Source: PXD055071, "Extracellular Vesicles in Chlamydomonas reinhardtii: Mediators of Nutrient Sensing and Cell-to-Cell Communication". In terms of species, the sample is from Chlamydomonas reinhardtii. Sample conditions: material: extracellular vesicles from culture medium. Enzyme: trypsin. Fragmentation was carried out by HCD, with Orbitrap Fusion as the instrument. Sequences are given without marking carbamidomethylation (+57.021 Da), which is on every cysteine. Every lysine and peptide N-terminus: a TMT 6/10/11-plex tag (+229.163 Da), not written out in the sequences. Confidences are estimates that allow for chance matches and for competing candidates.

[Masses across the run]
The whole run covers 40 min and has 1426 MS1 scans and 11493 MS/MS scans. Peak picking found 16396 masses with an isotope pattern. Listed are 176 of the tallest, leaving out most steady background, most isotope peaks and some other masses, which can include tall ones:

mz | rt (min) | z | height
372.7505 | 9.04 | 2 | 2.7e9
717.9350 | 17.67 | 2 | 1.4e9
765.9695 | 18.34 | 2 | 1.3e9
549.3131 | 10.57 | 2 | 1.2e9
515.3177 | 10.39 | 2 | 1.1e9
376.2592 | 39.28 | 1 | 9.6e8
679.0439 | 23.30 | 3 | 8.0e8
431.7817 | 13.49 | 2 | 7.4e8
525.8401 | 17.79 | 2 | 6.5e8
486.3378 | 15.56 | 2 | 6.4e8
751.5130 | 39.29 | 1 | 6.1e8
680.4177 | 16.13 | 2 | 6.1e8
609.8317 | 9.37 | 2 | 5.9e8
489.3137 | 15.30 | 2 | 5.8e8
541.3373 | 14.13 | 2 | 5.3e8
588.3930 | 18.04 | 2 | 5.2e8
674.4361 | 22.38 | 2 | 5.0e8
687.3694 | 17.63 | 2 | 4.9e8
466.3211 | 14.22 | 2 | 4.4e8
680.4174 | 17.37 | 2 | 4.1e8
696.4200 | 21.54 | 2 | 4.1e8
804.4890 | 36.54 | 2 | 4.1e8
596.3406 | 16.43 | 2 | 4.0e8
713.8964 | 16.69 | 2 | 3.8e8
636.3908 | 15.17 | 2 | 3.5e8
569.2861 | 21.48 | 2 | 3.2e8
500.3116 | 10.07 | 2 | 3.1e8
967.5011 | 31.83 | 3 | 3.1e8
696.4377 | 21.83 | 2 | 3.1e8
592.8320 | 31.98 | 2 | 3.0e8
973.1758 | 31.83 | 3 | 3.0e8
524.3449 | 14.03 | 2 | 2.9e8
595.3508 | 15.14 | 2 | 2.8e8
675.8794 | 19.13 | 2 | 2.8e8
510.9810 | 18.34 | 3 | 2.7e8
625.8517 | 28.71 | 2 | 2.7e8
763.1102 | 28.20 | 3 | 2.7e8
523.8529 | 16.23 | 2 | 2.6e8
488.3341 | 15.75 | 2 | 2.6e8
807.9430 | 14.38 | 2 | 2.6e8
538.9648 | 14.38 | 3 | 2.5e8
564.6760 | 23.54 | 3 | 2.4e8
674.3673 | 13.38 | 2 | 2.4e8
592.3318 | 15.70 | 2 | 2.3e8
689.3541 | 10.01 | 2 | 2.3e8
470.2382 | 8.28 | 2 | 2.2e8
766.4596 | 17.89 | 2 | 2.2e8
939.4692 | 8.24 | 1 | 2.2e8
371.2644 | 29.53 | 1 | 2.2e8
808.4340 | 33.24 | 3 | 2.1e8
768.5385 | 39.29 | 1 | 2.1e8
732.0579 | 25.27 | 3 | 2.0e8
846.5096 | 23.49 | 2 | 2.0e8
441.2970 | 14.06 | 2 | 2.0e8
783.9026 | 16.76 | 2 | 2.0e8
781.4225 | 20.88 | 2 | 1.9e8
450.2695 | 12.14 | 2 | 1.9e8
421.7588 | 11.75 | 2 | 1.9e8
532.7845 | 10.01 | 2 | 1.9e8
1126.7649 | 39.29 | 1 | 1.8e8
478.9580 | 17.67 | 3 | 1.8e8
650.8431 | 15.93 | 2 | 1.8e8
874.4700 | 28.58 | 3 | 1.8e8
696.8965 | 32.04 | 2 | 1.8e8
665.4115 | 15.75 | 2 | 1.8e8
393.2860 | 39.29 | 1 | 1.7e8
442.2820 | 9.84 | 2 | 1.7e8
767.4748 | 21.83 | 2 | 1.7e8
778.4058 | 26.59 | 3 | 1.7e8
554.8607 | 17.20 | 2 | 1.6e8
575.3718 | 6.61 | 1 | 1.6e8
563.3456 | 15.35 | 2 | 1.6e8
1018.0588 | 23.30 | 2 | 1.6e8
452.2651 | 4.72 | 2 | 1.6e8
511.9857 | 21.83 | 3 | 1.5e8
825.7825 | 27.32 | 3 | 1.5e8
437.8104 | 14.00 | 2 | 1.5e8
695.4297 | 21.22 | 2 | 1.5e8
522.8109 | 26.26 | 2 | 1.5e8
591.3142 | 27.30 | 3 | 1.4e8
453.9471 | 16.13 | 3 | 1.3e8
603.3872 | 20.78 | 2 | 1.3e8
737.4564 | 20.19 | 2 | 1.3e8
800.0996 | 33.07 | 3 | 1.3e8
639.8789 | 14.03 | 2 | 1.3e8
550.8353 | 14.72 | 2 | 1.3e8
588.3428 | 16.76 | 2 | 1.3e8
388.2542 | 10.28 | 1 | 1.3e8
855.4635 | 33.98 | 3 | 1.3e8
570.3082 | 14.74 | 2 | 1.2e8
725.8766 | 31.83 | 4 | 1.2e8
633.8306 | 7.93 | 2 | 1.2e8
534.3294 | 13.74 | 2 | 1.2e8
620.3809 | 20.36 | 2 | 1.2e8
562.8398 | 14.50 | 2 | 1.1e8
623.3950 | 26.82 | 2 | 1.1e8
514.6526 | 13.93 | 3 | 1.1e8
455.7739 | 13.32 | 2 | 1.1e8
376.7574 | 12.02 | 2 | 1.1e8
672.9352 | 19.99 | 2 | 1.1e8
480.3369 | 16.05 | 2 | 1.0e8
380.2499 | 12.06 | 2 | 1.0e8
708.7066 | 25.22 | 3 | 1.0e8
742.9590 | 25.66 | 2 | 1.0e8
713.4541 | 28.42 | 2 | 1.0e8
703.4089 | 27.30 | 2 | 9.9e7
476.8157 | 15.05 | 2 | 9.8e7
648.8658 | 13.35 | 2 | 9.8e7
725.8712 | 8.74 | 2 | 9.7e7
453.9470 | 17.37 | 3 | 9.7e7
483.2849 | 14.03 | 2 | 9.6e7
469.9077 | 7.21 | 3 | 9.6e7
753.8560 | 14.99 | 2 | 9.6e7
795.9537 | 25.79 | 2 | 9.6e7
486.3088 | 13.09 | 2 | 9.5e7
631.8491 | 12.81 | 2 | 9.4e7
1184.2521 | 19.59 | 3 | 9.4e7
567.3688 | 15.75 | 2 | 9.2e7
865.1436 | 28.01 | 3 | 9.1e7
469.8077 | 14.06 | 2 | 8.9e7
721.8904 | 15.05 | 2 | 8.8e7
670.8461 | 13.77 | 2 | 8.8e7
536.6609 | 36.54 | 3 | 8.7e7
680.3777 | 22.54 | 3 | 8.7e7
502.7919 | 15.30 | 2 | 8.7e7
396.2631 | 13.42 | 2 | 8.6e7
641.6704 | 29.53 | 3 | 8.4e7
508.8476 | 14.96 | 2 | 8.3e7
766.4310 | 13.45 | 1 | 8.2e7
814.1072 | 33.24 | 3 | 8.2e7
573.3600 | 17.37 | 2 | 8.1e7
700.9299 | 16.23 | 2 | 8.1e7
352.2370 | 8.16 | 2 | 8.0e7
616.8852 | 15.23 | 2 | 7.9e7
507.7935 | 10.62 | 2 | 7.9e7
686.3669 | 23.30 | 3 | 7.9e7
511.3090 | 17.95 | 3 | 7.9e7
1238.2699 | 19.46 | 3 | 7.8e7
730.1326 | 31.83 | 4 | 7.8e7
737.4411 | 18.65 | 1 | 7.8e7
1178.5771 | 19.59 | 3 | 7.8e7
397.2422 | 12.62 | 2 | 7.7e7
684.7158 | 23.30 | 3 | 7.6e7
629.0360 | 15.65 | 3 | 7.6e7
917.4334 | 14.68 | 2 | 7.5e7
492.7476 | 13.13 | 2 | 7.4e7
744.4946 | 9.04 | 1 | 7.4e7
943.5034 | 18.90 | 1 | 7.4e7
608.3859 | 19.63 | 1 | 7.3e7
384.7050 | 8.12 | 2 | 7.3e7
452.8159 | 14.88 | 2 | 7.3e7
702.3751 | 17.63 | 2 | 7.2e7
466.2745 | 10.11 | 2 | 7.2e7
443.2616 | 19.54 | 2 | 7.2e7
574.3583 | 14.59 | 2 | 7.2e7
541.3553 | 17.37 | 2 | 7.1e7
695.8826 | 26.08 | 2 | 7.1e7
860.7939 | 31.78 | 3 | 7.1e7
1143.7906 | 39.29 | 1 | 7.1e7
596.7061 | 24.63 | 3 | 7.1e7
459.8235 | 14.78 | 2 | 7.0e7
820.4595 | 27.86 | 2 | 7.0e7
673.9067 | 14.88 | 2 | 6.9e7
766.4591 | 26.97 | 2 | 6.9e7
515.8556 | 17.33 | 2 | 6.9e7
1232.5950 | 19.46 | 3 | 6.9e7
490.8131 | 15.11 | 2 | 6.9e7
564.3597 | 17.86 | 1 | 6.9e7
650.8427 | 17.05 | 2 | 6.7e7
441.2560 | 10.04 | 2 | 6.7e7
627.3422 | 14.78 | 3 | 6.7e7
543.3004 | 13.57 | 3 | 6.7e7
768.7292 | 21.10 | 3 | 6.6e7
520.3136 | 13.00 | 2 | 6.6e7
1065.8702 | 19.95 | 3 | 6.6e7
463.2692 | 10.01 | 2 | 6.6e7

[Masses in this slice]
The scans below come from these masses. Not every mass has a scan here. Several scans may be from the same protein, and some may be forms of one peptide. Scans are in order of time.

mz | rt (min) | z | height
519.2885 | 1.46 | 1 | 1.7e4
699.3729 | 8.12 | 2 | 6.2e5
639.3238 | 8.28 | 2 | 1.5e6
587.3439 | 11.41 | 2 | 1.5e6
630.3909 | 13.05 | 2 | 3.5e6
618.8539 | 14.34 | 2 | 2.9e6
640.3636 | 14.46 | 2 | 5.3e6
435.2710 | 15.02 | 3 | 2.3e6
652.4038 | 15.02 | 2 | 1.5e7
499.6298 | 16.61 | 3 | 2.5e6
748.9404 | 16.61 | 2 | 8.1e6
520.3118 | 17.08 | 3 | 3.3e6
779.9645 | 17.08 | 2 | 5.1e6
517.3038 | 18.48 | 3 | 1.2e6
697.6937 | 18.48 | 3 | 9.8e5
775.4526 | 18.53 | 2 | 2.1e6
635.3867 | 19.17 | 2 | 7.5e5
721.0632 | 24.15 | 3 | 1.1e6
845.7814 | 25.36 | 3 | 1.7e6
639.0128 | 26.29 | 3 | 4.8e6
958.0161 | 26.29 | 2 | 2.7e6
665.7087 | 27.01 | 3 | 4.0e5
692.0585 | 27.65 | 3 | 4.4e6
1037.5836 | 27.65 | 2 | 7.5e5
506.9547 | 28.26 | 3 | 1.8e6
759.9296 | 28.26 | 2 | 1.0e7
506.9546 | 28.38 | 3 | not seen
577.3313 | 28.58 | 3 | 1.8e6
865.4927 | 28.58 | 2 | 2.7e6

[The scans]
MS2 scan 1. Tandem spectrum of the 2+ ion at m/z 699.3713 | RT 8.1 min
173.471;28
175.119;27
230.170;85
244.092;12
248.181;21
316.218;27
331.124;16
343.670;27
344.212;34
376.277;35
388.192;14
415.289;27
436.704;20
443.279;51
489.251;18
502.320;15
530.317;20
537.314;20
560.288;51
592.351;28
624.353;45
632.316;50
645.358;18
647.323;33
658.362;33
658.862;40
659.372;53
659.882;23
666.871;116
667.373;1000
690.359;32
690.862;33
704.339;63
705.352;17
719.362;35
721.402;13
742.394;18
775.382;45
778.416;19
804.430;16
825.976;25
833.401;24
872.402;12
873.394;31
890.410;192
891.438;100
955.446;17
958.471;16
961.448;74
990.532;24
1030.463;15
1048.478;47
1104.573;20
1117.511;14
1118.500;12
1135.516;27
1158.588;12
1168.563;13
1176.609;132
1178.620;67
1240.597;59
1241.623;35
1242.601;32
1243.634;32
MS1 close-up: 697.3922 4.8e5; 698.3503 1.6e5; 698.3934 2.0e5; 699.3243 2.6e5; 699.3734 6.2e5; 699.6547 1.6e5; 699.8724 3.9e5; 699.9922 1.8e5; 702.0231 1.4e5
Rank 1: NVSM[+15.9949]ESEK (0.90)
From: Clathrin heavy chain (CHLRE_02g101400v5, A0A2K3E2B8)
Fragment assignments:
230.17,intact tag
316.22,a1
344.21,b1
376.28,y1
415.29,a2
443.28,b2
502.32,a3
530.32,b3
592.35,y3
667.37,precursor-CH4SO^2
690.36,precursor-H2O^2
690.86,precursor-NH3^2
721.40,y4
742.39,b5-CH4SO
804.43,y5-CH4SO
955.45,y6
958.47,b7-CH4SO
990.53,y7-CH4SO

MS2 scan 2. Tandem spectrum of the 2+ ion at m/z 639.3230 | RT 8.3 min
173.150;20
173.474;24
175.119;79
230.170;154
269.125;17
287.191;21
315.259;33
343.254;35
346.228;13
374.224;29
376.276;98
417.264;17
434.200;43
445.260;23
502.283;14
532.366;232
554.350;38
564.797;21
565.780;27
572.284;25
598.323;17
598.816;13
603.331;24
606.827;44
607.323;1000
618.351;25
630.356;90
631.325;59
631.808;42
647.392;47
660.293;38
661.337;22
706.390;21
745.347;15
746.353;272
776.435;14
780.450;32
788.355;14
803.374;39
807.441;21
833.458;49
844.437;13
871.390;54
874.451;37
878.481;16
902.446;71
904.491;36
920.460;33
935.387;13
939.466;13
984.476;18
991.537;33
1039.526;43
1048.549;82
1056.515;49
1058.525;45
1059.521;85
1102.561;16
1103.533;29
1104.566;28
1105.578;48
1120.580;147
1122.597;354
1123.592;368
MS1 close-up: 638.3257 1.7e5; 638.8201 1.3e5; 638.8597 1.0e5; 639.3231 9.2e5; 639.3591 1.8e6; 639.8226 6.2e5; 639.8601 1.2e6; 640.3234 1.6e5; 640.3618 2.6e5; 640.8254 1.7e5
Rank 1: LM[+15.9949]QPEGSDR (0.90)
From: Peptidase C1A papain C-terminal domain-containing protein (CHLRE_17g697300v5, A0A2K3CNP0)
Fragment assignments:
175.12,y1
230.17,intact tag
315.26,a1
343.25,b1
434.20,y4
554.35,b3-CH4SO
607.32,precursor-CH4SO^2
618.35,b3
660.29,y6
780.45,b5-CH4SO
788.36,y7
844.44,b5
871.39,y8-CH4SO
935.39,y8
1039.53,b8-CH4SO
1103.53,b8
Likely co-fragmented peptide: GSAGEDGVK (2+), giving b2 374.22, y1 376.28, b3 445.26, b4 502.28, y3 532.37, b5 631.33, y4 647.39, b6 746.35, y5 776.44, b7 803.37, y6 833.46, b8 902.45, y7 904.49

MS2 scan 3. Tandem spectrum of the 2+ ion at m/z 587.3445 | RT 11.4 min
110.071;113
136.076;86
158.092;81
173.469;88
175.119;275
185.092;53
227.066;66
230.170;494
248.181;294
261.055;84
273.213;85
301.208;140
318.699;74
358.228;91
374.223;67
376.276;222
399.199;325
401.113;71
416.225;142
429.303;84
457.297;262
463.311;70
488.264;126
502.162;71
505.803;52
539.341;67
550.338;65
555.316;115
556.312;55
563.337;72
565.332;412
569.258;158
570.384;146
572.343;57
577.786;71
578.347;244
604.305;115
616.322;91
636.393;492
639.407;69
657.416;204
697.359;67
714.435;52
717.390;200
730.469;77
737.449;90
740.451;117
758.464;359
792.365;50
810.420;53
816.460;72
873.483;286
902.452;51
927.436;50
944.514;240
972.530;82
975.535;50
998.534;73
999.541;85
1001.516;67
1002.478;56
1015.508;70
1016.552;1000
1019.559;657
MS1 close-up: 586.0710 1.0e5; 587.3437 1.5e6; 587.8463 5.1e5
Rank 1: AGVISTPGSR (0.99)
From: Probable acetate kinase (CHLRE_17g709850v5, A0A2K3CPG8)
Fragment assignments:
158.09,y1-NH3
175.12,y1
230.17,intact tag
273.21,a1
301.21,b1
358.23,b2
399.20,y4-NH3
416.23,y4
429.30,a3
457.30,b3
570.38,b4
604.31,y6
639.41,b5-H2O
657.42,b5
717.39,y7
730.47,a6
740.45,b6-H2O
758.46,b6
816.46,y8
873.48,y9

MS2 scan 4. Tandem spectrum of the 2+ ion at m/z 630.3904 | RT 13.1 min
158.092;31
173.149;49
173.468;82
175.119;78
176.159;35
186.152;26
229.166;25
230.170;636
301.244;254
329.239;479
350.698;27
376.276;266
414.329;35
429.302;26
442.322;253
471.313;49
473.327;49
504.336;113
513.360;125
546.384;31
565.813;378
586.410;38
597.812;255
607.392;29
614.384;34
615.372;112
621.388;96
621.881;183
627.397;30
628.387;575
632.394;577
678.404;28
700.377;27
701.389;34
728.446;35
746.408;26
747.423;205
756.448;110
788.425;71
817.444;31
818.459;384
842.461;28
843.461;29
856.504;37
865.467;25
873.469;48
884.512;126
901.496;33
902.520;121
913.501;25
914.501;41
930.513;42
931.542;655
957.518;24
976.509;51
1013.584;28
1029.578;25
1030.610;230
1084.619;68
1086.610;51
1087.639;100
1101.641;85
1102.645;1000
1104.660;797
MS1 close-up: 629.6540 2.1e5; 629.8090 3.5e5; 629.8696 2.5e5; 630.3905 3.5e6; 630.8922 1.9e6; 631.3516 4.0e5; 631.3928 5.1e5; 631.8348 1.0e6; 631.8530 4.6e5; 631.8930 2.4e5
Rank 1: VLADQQK (0.90)
From: Peptidase C1A papain C-terminal domain-containing protein (CHLRE_17g697300v5, A0A2K3CNP0)
Fragment assignments:
230.17,intact tag
301.24,a1
329.24,b1
376.28,y1
414.33,a2
442.32,b2
504.34,y2
513.36,b3
614.38,y3-H2O
615.37,y3-NH3
621.39,precursor-H2O^2
621.88,precursor-NH3^2
628.39,b4
632.39,y3
747.42,y4
756.45,b5
818.46,y5
884.51,b6
931.54,y6

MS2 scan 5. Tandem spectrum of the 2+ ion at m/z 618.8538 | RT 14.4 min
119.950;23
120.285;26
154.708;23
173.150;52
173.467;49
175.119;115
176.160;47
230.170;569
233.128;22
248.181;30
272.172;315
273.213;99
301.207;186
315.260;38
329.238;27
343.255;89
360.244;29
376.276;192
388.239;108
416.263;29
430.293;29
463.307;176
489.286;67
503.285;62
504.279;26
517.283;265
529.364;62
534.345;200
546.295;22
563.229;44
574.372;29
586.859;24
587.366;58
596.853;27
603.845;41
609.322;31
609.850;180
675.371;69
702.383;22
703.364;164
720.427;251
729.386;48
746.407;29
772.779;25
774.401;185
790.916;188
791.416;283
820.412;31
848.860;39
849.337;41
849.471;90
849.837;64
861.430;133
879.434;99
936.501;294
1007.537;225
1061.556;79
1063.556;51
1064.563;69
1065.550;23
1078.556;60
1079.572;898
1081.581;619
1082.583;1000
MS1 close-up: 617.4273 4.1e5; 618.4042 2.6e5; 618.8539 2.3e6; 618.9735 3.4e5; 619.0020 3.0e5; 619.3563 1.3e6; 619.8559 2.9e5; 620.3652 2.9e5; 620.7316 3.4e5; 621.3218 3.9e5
Rank 1: ASEWASK (0.90)
From: Clathrin heavy chain (CHLRE_02g101400v5, A0A2K3E2B8)
Fragment assignments:
230.17,intact tag
273.21,a1
301.21,b1
360.24,a2
376.28,y1
388.24,b2
463.31,y2
489.29,a3
517.28,b3
534.35,y3
609.85,precursor-H2O^2
675.37,a4
703.36,b4
720.43,y4
746.41,a5
774.40,b5
849.47,y5
861.43,b6
936.50,y6

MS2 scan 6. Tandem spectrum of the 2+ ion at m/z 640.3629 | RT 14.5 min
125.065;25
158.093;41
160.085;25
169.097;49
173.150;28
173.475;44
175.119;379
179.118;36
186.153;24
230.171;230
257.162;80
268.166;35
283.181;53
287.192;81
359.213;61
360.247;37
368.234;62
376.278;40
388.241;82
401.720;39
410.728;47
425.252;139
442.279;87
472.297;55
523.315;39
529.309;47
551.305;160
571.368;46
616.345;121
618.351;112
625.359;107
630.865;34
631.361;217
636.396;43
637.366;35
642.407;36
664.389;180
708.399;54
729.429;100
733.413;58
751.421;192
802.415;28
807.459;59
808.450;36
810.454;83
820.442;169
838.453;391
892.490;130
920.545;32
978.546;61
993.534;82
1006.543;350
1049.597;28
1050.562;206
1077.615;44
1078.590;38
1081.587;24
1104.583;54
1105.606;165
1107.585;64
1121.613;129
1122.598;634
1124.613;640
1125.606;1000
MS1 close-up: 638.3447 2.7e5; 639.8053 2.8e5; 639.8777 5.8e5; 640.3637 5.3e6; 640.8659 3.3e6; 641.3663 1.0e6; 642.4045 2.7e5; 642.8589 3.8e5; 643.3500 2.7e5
Rank 1: GTYLSSPAVR (0.99)
From: Peptidase C1A papain C-terminal domain-containing protein (CHLRE_17g697300v5, A0A2K3CNP0)
Fragment assignments:
158.09,y1-NH3
169.10,int. PA
175.12,y1
230.17,intact tag
257.16,y2-NH3
268.17,int. PAV
287.19,b1
360.25,a2
388.24,b2
425.25,y4-NH3
442.28,y4
529.31,y5
551.31,b3
616.35,y6
631.36,precursor-H2O^2
636.40,a4
664.39,b4
729.43,y7
733.41,b5-H2O
751.42,b5
810.45,a6
820.44,b6-H2O
838.45,b6
892.49,y8
978.55,a8
993.53,y9
1006.54,b8
1077.62,a9
1105.61,b9

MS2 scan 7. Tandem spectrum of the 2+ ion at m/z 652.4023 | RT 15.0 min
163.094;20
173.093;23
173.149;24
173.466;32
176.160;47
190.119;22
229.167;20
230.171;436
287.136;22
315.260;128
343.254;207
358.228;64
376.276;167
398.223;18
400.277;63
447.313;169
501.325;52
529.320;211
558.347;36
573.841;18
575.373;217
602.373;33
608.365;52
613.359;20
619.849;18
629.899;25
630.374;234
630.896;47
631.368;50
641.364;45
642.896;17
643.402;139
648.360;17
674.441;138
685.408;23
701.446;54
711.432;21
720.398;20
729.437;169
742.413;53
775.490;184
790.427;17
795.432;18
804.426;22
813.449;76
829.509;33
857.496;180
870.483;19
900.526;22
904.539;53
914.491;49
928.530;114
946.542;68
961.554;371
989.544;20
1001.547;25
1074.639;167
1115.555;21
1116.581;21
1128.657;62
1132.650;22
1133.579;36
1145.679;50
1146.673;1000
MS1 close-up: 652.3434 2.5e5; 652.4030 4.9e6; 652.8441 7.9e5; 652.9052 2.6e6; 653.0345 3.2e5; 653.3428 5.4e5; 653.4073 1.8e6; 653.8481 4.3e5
Rank 1: LGETVQAK (0.98)
From: Small ribosomal subunit protein uS2c (rps2, A0A218N8X3)
Fragment assignments:
230.17,intact tag
315.26,a1
343.25,b1
376.28,y1
400.28,b2
447.31,y2
501.33,a3
529.32,b3
558.35,y3-NH3
575.37,y3
602.37,a4
630.37,b4
643.40,precursor-H2O^2
674.44,y4
701.45,a5
711.43,b5-H2O
729.44,b5
775.49,y5
857.50,b6
904.54,y6
928.53,b7
961.55,y7

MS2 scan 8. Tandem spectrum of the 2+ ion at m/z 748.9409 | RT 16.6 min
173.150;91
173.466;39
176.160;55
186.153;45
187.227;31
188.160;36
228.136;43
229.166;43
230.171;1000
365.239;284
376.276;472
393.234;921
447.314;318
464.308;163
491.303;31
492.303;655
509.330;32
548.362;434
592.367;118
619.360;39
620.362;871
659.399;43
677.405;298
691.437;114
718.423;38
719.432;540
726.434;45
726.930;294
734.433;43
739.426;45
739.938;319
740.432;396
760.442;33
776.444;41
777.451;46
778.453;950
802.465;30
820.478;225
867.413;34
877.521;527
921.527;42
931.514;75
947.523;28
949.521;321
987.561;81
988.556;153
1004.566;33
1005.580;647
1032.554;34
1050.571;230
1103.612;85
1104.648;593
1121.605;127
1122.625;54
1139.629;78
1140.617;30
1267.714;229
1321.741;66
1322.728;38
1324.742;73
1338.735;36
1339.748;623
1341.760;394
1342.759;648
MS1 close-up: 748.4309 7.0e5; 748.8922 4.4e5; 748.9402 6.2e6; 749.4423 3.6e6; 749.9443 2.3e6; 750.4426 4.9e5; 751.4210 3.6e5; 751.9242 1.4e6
Rank 1: YVQVTETAK (0.99)
From: Clathrin heavy chain (CHLRE_02g101400v5, A0A2K3E2B8)
Fragment assignments:
228.14,int. VQ
230.17,intact tag
365.24,a1
376.28,y1
393.23,b1
447.31,y2
464.31,a2
492.30,b2
548.36,y3
592.37,a3
620.36,b3
659.40,y4-H2O
677.41,y4
691.44,a4
719.43,b4
739.94,precursor-H2O^2
740.43,precursor-NH3^2
760.44,y5-H2O
778.45,y5
802.47,b5-H2O
820.48,b5
877.52,y6
921.53,a6
931.51,b6-H2O
949.52,b6
987.56,y7-H2O
988.56,y7-NH3
1005.58,y7
1032.55,b7-H2O
1050.57,b7
1104.65,y8
1121.61,b8

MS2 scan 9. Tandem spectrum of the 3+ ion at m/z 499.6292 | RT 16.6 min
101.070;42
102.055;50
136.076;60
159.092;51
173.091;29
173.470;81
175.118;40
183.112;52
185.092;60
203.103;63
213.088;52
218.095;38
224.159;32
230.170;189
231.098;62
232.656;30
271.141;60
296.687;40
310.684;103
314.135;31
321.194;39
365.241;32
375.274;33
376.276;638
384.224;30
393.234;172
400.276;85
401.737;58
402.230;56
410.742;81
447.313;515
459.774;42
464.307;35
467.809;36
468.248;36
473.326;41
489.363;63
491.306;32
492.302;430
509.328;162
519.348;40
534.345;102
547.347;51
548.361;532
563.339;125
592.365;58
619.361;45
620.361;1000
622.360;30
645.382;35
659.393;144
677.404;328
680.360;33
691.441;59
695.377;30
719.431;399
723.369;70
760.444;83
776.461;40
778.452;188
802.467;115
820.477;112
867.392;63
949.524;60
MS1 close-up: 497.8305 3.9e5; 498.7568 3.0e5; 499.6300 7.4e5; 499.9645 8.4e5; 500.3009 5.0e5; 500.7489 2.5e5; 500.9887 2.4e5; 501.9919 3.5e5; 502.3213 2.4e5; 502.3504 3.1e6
Same neutral mass as scan 8, in a different charge state and at about the same time. The peaks in common include that scan's b4, b5, b6, y1, y2, y3, y4 and y5.
Rank 1: YVQVTETAK (0.99)
From: Clathrin heavy chain (CHLRE_02g101400v5, A0A2K3E2B8)
Fragment assignments:
101.07,imm(Q)
102.06,imm(E)
136.08,imm(Y)
173.09,int. TA
203.10,int. TE-CO
213.09,int. TE-H2O
224.16,y2^2
230.17,intact tag
231.10,int. TE
365.24,a1
376.28,y1
393.23,b1
447.31,y2
464.31,a2
492.30,b2
548.36,y3
592.37,a3
620.36,b3
659.39,y4-H2O
677.40,y4
719.43,b4
760.44,y5-H2O
778.45,y5
802.47,b5-H2O
820.48,b5
949.52,b6

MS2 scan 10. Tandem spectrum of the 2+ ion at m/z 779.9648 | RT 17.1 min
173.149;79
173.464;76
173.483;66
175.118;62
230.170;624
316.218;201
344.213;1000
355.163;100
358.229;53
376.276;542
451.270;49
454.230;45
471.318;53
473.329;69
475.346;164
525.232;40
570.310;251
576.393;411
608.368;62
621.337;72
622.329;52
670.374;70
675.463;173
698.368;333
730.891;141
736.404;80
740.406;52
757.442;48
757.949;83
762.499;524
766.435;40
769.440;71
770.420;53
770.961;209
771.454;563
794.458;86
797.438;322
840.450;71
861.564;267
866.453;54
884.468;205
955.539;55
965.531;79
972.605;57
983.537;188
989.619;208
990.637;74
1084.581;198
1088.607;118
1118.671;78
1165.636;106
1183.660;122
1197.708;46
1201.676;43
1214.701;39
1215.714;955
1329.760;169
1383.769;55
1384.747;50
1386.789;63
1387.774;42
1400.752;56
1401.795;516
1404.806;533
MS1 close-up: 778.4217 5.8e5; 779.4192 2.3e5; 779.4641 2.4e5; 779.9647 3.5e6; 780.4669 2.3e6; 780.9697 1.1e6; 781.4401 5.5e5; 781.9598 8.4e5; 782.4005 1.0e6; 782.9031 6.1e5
Rank 1: NPEQVSVTVK (0.99)
From: Clathrin heavy chain (CHLRE_02g101400v5, A0A2K3E2B8)
Fragment assignments:
230.17,intact tag
316.22,a1
344.21,b1
355.16,int. PEQ
376.28,y1
454.23,int. PEQV
475.35,y2
570.31,b3
576.39,y3
608.37,y9^2
670.37,a4
675.46,y4
698.37,b4
762.50,y5
769.44,a5
770.96,precursor-H2O^2
771.45,precursor-NH3^2
797.44,b5
861.56,y6
866.45,b6-H2O
884.47,b6
955.54,a7
965.53,b7-H2O
972.61,y7-NH3
983.54,b7
989.62,y7
1084.58,b8
1118.67,y8
1165.64,b9-H2O
1183.66,b9
1197.71,y9-H2O
1215.71,y9

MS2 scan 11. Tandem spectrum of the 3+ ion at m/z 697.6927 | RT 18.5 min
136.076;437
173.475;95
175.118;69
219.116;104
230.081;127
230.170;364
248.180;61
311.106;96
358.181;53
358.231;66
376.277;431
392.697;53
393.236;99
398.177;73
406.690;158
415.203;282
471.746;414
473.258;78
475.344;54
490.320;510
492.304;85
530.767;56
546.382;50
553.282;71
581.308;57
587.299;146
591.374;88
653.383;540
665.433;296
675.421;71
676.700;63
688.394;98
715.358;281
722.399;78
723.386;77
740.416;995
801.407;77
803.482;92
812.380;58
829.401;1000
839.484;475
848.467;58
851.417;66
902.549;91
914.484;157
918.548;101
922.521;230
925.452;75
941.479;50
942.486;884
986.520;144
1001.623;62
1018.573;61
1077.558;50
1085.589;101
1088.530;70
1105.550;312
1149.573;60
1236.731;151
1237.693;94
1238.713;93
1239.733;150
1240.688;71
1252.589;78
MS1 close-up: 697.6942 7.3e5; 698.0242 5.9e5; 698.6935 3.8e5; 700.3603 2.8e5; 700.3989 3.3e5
Rank 1: QDNQNLYM[+15.9949]VSYNK (0.99)
From: Small ribosomal subunit protein uS2c (rps2, A0A218N8X3)
Fragment assignments:
136.08,imm(Y)
230.17,intact tag
311.11,int. YM[+15.9949]
358.23,b1
376.28,y1
473.26,b2
490.32,y2
587.30,b3
653.38,y3
715.36,b4
722.40,y4-H2O
723.39,y4-NH3
740.42,y4
801.41,a5
812.38,b5-NH3
829.40,b5
839.48,y5
922.52,y6-CH4SO
925.45,b6-NH3
942.49,b6
986.52,y6
1077.56,a7
1085.59,y7-CH4SO
1088.53,b7-NH3
1105.55,b7
1149.57,y7
1252.59,b8

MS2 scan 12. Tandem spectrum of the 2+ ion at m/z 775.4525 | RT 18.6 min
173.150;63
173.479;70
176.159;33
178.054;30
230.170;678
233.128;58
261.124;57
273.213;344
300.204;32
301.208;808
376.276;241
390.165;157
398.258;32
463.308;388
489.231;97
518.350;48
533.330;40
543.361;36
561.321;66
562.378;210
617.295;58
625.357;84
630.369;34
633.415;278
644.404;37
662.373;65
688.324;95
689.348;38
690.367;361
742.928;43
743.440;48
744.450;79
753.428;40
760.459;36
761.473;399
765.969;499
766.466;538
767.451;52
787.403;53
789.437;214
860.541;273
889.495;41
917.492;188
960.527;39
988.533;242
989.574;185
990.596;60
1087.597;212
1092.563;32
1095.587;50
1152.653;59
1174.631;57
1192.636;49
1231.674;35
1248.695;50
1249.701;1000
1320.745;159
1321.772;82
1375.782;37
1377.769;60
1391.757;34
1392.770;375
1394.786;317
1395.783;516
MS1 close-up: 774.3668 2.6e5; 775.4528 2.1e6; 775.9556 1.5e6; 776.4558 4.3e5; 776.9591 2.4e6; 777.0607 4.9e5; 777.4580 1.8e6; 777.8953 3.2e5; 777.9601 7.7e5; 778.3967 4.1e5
Rank 1: APYEVQAVSK (0.99)
From: Peptidase C1A papain C-terminal domain-containing protein (CHLRE_17g697300v5, A0A2K3CNP0)
Fragment assignments:
230.17,intact tag
233.13,int. PY-CO
261.12,int. PY
273.21,a1
301.21,b1
376.28,y1
390.17,int. PYE
398.26,b2
463.31,y2
533.33,a3
561.32,b3
562.38,y3
617.30,int. PYEVQ
625.36,y9^2
633.42,y4
662.37,a4
690.37,b4
744.45,y5-NH3
761.47,y5
789.44,b5
860.54,y6
889.50,a6
917.49,b6
988.53,b7
1087.60,b8
1152.65,y8
1174.63,b9
1249.70,y9

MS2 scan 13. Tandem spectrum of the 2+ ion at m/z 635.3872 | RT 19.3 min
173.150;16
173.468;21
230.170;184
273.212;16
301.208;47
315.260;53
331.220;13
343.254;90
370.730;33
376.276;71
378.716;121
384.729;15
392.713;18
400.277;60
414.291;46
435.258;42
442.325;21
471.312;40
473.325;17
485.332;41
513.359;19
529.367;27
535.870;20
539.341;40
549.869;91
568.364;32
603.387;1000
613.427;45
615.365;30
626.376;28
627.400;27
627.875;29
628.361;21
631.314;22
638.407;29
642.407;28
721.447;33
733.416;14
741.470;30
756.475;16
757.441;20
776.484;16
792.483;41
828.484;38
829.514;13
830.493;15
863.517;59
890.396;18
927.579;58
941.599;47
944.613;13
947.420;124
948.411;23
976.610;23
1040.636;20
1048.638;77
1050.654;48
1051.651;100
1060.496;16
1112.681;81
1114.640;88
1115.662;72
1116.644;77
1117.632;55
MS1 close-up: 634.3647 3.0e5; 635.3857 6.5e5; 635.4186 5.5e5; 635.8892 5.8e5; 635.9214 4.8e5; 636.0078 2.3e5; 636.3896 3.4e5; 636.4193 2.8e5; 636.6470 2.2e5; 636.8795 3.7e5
Rank 1: LAAM[+15.9949]VYK (0.90)
From: Clathrin heavy chain (CHLRE_02g101400v5, A0A2K3E2B8)
Fragment assignments:
230.17,intact tag
315.26,a1
343.25,b1
376.28,y1
414.29,b2
485.33,b3
539.34,y2
568.36,b4-CH4SO
603.39,precursor-CH4SO^2
626.38,precursor-H2O^2
638.41,y3
721.45,y4-CH4SO
792.48,y5-CH4SO
830.49,b6-CH4SO
863.52,y6-CH4SO

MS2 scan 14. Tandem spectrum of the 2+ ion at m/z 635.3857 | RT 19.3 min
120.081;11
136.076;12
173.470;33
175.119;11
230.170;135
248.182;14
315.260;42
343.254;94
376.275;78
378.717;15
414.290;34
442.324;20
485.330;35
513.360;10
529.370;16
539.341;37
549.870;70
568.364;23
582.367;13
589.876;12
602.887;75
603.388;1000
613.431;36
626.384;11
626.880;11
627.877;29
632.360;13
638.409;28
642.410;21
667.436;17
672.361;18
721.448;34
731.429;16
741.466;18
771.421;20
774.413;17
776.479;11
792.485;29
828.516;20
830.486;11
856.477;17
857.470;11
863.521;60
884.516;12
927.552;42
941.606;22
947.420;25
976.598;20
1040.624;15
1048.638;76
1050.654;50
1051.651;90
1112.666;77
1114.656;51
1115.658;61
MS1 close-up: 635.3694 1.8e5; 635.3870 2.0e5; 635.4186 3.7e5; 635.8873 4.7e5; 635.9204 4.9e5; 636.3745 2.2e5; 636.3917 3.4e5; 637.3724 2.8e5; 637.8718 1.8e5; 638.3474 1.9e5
The same precursor as scan 13 and at about the same time. Shared peaks include scan 13's b1, b2, b3, y1, y2 and y3.
Rank 1: LAAM[+15.9949]VYK (0.99)
From: Clathrin heavy chain (CHLRE_02g101400v5, A0A2K3E2B8)
Fragment assignments:
136.08,imm(Y)
230.17,intact tag
315.26,a1
343.25,b1
376.28,y1
414.29,b2
485.33,b3
539.34,y2
568.36,b4-CH4SO
603.39,precursor-CH4SO^2
626.38,precursor-H2O^2
626.88,precursor-NH3^2
632.36,b4
638.41,y3
667.44,b5-CH4SO
721.45,y4-CH4SO
731.43,b5
792.49,y5-CH4SO
856.48,y5
863.52,y6-CH4SO

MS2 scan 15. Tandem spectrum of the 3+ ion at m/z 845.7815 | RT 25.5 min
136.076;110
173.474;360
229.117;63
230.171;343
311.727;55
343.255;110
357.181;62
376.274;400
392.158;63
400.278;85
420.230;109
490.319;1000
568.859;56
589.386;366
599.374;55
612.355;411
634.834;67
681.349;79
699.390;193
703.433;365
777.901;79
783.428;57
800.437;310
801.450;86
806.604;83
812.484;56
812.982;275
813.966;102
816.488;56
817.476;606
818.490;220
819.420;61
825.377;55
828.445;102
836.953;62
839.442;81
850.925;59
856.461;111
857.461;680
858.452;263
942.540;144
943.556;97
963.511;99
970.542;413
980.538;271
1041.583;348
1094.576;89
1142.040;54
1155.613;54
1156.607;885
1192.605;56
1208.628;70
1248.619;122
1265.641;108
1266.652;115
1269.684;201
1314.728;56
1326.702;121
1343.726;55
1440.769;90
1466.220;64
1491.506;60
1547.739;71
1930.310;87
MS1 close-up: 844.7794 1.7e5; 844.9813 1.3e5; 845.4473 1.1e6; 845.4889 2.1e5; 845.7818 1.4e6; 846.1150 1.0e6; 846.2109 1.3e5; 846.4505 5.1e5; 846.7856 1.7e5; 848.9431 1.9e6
Rank 1: LGPN[+0.9840]STGIADLGNNYNNVNK at M+1 (0.90)
From: Small ribosomal subunit protein uS2c (rps2, A0A218N8X3)
Fragment assignments:
136.08,imm(Y)
229.12,int. DL
230.17,intact tag
343.26,b1
376.27,y1
392.16,int. NNY
400.28,b2
490.32,y2
589.39,y3
612.36,b4
681.35,y10-NH3^2
699.39,b5
703.43,y4
800.44,b6
817.48,y5
839.44,y13^2
857.46,b7
963.51,y6-NH3
970.54,b8
980.54,y6
1041.58,b9
1094.58,y7
1156.61,b10
1208.63,y8
1248.62,y9-NH3
1265.64,y9
1266.65,y9 isotope
1269.68,b11
1326.70,b12
1440.77,b13

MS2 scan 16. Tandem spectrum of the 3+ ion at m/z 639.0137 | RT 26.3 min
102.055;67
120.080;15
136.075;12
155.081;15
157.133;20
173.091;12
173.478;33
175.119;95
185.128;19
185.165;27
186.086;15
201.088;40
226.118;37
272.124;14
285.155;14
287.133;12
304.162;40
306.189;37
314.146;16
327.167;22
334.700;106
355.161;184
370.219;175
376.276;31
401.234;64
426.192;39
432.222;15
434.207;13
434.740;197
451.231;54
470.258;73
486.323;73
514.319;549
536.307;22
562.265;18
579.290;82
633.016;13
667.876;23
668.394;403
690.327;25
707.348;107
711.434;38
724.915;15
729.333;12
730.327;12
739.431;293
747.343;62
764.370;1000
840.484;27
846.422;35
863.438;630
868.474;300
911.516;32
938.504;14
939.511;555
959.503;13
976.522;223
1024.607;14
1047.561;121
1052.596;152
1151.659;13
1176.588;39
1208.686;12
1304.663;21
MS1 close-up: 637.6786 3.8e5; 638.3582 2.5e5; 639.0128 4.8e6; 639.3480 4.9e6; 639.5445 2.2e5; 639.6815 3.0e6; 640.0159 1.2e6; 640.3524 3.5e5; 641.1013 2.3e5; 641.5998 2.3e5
Rank 1: GNLPGAEALVGQQFER (0.99)
From: Clathrin heavy chain (CHLRE_02g101400v5, A0A2K3E2B8)
Fragment assignments:
102.06,imm(E)
120.08,imm(F)
155.08,int. PG
157.13,int. AL-CO
173.09,int. AE-CO
175.12,y1
185.13,int. AL
186.09,int. GQ
201.09,int. AE
226.12,y3^2
272.12,int. AEA
285.16,int. VGQ
287.13,y2-NH3
304.16,y2
314.15,int. GQQ
355.16,int. PGAE
401.23,b2
432.22,y7^2
434.21,y3-NH3
451.23,y3
486.32,a3
514.32,b3
562.27,y4-NH3
579.29,y4
633.02,precursor-H2O^3
668.39,b5
690.33,y5-NH3
707.35,y5
711.43,a6
739.43,b6
747.34,y6-NH3
764.37,y6
840.48,a7
863.44,y7
868.47,b7
911.52,a8
939.51,b8
959.50,y8-NH3
976.52,y8
1024.61,a9
1047.56,y9
1052.60,b9
1151.66,b10
1208.69,b11
1304.66,y12

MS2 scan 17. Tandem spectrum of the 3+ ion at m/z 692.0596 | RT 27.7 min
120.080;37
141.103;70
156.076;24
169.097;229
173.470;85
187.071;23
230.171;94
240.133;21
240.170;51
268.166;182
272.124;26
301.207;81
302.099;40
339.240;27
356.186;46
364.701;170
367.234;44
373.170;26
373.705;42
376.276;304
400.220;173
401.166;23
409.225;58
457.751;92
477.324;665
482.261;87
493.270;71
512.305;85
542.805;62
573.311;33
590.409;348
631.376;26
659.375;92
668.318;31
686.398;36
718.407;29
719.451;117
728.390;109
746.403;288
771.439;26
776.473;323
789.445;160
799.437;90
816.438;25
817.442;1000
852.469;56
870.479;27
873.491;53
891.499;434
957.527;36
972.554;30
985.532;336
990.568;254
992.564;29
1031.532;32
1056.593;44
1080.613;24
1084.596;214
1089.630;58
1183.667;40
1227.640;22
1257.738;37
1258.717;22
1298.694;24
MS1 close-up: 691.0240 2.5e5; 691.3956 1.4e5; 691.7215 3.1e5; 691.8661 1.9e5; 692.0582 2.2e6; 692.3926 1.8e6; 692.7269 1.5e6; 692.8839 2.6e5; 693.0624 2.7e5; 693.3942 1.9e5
Rank 1: APNFSAPAVVDGEITK (0.99)
From: thioredoxin-dependent peroxiredoxin (CHLRE_17g743897v5, A0A2K3CRX7)
Fragment assignments:
120.08,imm(F)
141.10,int. AP-CO
169.10,int. AP
187.07,int. GE
230.17,intact tag
240.13,int. APA
268.17,int. PAV
272.12,int. VDG
301.21,b1
302.10,int. DGE
367.23,int. PAVV
376.28,y1
401.17,int. VDGE
477.32,y2
482.26,int. PAVVD
512.31,b3
590.41,y3
631.38,a4
659.38,b4
718.41,a5
719.45,y4
728.39,b5-H2O
746.40,b5
776.47,y5
789.45,a6
799.44,b6-H2O
817.44,b6
873.49,y6-H2O
891.50,y6
972.55,y7-H2O
985.53,b8
990.57,y7
1084.60,b9
1089.63,y8
1183.67,b10
1257.74,y10
1298.69,b11

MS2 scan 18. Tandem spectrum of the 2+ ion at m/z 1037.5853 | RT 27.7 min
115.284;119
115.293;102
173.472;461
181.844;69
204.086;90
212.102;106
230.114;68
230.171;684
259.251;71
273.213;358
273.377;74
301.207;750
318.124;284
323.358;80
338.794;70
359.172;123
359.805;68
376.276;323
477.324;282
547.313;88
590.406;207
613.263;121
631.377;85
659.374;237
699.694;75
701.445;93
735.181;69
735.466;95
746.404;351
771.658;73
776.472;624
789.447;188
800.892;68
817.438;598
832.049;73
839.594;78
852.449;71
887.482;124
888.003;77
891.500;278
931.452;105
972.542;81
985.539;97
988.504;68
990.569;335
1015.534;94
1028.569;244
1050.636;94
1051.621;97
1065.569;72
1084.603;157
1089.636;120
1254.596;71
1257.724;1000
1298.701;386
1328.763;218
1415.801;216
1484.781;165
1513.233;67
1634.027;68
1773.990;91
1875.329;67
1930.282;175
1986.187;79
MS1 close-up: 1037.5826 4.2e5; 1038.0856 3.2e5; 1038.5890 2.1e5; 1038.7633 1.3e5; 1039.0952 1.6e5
The same neutral mass as scan 17, in a different charge state and at about the same time. Shared peaks include that scan's y1, y2, y3, y5, y6, y7, y8 and y10.
Rank 1: APNFSAPAVVDGEITK (0.99)
From: thioredoxin-dependent peroxiredoxin (CHLRE_17g743897v5, A0A2K3CRX7)
Fragment assignments:
212.10,int. PN
230.17,intact tag
273.21,a1
301.21,b1
359.17,int. PNF
376.28,y1
477.32,y2
590.41,y3
631.38,a4
659.37,b4
701.45,y4-H2O
746.40,b5
776.47,y5
789.45,a6
817.44,b6
887.48,y15^2
891.50,y6
985.54,b8
990.57,y7
1028.57,precursor-H2O^2
1084.60,b9
1089.64,y8
1257.72,y10
1298.70,b11
1328.76,y11
1415.80,y12
1484.78,b13

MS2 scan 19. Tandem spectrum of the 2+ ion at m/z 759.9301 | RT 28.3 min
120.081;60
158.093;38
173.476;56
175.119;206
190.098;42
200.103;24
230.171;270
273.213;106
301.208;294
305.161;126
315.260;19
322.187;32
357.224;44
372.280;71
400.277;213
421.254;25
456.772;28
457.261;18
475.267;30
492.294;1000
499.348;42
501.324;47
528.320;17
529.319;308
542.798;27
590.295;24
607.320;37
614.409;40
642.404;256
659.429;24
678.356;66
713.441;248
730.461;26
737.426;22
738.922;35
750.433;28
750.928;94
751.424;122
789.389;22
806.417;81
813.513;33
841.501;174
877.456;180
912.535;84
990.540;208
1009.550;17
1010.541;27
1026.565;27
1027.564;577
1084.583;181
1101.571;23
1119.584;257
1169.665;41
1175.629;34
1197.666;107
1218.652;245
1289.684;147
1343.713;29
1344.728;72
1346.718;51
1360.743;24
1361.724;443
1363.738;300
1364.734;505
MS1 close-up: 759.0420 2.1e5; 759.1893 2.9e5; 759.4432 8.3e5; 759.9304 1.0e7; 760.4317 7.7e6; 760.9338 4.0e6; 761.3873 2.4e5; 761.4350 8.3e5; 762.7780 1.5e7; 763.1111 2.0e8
Rank 1: AVELAQADGLFR (0.99)
From: Clathrin heavy chain (CHLRE_02g101400v5, A0A2K3E2B8)
Fragment assignments:
120.08,imm(F)
158.09,y1-NH3
175.12,y1
200.10,int. AQ
230.17,intact tag
273.21,a1
301.21,b1
305.16,y2-NH3
322.19,y2
372.28,a2
400.28,b2
475.27,y4-NH3
492.29,y4
501.32,a3
529.32,b3
590.30,y5-NH3
607.32,y5
614.41,a4
642.40,b4
678.36,y6
713.44,b5
750.93,precursor-H2O^2
751.42,precursor-H2O^2 isotope
789.39,y7-NH3
806.42,y7
841.50,b6
877.46,y8
912.54,b7
990.54,y9
1009.55,b8-H2O
1010.54,b8-NH3
1027.56,b8
1084.58,b9
1101.57,y10-H2O
1119.58,y10
1197.67,b10
1218.65,y11
1344.73,b11

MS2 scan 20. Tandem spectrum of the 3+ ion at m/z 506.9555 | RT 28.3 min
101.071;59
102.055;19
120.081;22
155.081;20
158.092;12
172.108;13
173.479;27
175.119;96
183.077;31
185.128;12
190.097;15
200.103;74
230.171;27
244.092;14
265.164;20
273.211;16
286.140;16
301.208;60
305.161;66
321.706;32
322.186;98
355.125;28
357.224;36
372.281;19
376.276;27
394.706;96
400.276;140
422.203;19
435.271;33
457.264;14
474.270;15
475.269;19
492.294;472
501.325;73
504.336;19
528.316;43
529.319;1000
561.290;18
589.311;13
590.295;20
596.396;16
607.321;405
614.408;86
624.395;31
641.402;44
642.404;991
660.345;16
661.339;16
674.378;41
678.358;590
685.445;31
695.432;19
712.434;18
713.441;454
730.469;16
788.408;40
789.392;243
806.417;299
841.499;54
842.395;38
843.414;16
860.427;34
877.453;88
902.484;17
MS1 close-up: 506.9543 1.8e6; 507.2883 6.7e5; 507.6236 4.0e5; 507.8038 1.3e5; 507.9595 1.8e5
Same neutral mass as scan 19, at another charge and at about the same time. Shared peaks include that scan's b6, y1, y2, y4, y5, y6, y7 and y8.
Rank 1: AVELAQADGLFR (0.99)
From: Clathrin heavy chain (CHLRE_02g101400v5, A0A2K3E2B8)
Fragment assignments:
101.07,imm(Q)
102.06,imm(E)
120.08,imm(F)
158.09,y1-NH3
172.11,int. AQ-CO
175.12,y1
185.13,int. LA
200.10,int. AQ
230.17,intact tag
244.09,int. ADG
273.21,a1
286.14,int. DGL
301.21,b1
305.16,y2-NH3
322.19,y2
372.28,a2
394.71,y7-H2O^2
400.28,b2
435.27,y3
475.27,y4-NH3
492.29,y4
501.33,a3
529.32,b3
589.31,y5-H2O
590.30,y5-NH3
607.32,y5
614.41,a4
624.40,b4-H2O
642.40,b4
660.35,y6-H2O
678.36,y6
685.45,a5
695.43,b5-H2O
713.44,b5
788.41,y7-H2O
789.39,y7-NH3
806.42,y7
841.50,b6
860.43,y8-NH3
877.45,y8

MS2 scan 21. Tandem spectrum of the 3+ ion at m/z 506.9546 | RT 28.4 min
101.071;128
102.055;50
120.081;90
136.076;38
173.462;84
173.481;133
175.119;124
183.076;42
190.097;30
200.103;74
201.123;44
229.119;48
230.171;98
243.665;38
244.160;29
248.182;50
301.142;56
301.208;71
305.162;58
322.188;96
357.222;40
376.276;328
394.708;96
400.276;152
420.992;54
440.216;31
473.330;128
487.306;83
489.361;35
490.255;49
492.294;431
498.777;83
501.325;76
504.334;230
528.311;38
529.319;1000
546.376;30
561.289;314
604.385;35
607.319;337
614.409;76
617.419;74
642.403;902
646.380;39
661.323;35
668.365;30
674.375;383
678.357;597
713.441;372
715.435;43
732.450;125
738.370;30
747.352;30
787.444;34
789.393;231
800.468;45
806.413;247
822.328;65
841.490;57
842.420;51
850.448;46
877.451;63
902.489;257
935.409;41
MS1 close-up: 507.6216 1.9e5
The same precursor as scan 20 and at about the same time. The peaks in common include that scan's b5, y1, y2, y4, y5, y6, y7 and y8.
Rank 1: AVELAQADGLFR (0.99)
From: Clathrin heavy chain (CHLRE_02g101400v5, A0A2K3E2B8)
Fragment assignments:
101.07,imm(Q)
102.06,imm(E)
120.08,imm(F)
175.12,y1
200.10,int. AQ
201.12,int. VE-CO
229.12,int. VE
230.17,intact tag
301.21,b1
305.16,y2-NH3
322.19,y2
394.71,y7-H2O^2
400.28,b2
492.29,y4
501.33,a3
529.32,b3
607.32,y5
614.41,a4
642.40,b4
678.36,y6
713.44,b5
789.39,y7-NH3
806.41,y7
877.45,y8

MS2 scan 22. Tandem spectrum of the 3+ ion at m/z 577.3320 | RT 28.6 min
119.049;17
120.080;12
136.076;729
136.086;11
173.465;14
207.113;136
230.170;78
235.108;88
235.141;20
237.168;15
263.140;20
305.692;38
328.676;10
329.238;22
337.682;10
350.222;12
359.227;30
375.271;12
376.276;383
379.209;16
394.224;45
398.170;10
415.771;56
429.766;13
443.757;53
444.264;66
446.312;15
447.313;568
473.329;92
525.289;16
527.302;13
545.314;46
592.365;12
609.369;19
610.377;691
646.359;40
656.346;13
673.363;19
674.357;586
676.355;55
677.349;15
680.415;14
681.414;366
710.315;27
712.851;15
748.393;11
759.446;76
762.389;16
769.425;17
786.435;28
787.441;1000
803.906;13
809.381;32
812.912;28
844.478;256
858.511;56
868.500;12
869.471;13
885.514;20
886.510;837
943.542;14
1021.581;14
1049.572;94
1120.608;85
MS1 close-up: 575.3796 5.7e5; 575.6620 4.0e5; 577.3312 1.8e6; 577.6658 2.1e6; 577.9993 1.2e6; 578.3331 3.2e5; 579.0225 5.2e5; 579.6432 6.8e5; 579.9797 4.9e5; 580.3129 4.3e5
Rank 1: VDTELVYAYAK (0.99)
From: Clathrin heavy chain (CHLRE_02g101400v5, A0A2K3E2B8)
Fragment assignments:
136.08,imm(Y)
207.11,int. YA-CO
230.17,intact tag
235.11,int. YA
263.14,int. VY
305.69,y3^2
329.24,b1
376.28,y1
398.17,int. YAY
444.26,b2
447.31,y2
527.30,b3-H2O
545.31,b3
592.37,y3-H2O
610.38,y3
646.36,a4
656.35,b4-H2O
674.36,b4
681.41,y4
759.45,a5
769.43,b5-H2O
787.44,b5
844.48,y5
858.51,a6
868.50,b6-H2O
886.51,b6
943.54,y6
1021.58,a7
1049.57,b7
1120.61,b8

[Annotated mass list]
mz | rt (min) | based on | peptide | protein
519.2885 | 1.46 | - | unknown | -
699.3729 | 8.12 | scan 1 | NVSM[+15.9949]ESEK | Clathrin heavy chain (A0A2K3E2B8)
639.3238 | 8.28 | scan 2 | LM[+15.9949]QPEGSDR | Peptidase C1A papain C-terminal domain-containing protein (A0A2K3CNP0)
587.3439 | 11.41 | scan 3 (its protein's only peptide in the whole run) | AGVISTPGSR | Probable acetate kinase (A0A2K3CPG8) (rests on one peptide)
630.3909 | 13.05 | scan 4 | VLADQQK | Peptidase C1A papain C-terminal domain-containing protein (A0A2K3CNP0)
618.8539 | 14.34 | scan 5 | ASEWASK | Clathrin heavy chain (A0A2K3E2B8)
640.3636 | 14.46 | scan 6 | GTYLSSPAVR | Peptidase C1A papain C-terminal domain-containing protein (A0A2K3CNP0)
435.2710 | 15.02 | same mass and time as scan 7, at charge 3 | LGETVQAK | rps2
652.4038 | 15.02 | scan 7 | LGETVQAK | rps2
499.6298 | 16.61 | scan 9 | YVQVTETAK | Clathrin heavy chain (A0A2K3E2B8)
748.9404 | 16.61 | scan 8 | YVQVTETAK | Clathrin heavy chain (A0A2K3E2B8)
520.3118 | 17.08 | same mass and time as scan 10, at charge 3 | NPEQVSVTVK | Clathrin heavy chain (A0A2K3E2B8)
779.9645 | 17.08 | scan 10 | NPEQVSVTVK | Clathrin heavy chain (A0A2K3E2B8)
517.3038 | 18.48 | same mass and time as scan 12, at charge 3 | APYEVQAVSK | Peptidase C1A papain C-terminal domain-containing protein (A0A2K3CNP0)
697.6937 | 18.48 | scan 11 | QDNQNLYM[+15.9949]VSYNK | rps2
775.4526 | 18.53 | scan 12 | APYEVQAVSK | Peptidase C1A papain C-terminal domain-containing protein (A0A2K3CNP0)
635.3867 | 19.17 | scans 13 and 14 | LAAM[+15.9949]VYK | Clathrin heavy chain (A0A2K3E2B8)
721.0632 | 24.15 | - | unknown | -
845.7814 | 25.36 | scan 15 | LGPN[+0.9840]STGIADLGNNYNNVNK at M+1 | rps2
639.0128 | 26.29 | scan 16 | GNLPGAEALVGQQFER | Clathrin heavy chain (A0A2K3E2B8)
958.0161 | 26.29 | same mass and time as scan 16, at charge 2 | GNLPGAEALVGQQFER | Clathrin heavy chain (A0A2K3E2B8)
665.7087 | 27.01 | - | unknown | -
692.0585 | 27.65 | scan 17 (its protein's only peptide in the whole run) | APNFSAPAVVDGEITK | thioredoxin-dependent peroxiredoxin (A0A2K3CRX7) (rests on one peptide)
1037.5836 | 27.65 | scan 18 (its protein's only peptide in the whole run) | APNFSAPAVVDGEITK | thioredoxin-dependent peroxiredoxin (A0A2K3CRX7) (rests on one peptide)
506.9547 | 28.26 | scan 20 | AVELAQADGLFR | Clathrin heavy chain (A0A2K3E2B8)
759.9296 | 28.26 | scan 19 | AVELAQADGLFR | Clathrin heavy chain (A0A2K3E2B8)
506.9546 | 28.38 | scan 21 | AVELAQADGLFR | Clathrin heavy chain (A0A2K3E2B8)
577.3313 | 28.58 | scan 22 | VDTELVYAYAK | Clathrin heavy chain (A0A2K3E2B8)
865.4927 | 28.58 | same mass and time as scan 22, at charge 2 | VDTELVYAYAK | Clathrin heavy chain (A0A2K3E2B8)

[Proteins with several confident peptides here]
- Scans 1, 5, 8, 9, 10, 13, 14, 16, 19, 20, 21 and 22: 8 peptides of Clathrin heavy chain (CHLRE_02g101400v5, A0A2K3E2B8). These scans cover residues 27-34, 365-380, 995-1004, 1106-1112, 1148-1156, 1180-1190, 1521-1527 and 1535-1546 of its 1711 residues.
- Scans 2, 4, 6 and 12: 4 peptides of Peptidase C1A papain C-terminal domain-containing protein (CHLRE_17g697300v5, A0A2K3CNP0). These scans cover residues 320-326, 521-529, 874-883 and 1214-1223 of its 2118 residues.
- Scans 7, 11 and 15: 3 peptides of Small ribosomal subunit protein uS2c (rps2, A0A218N8X3). These scans cover residues 65-72, 118-137 and 595-607 of its 910 residues.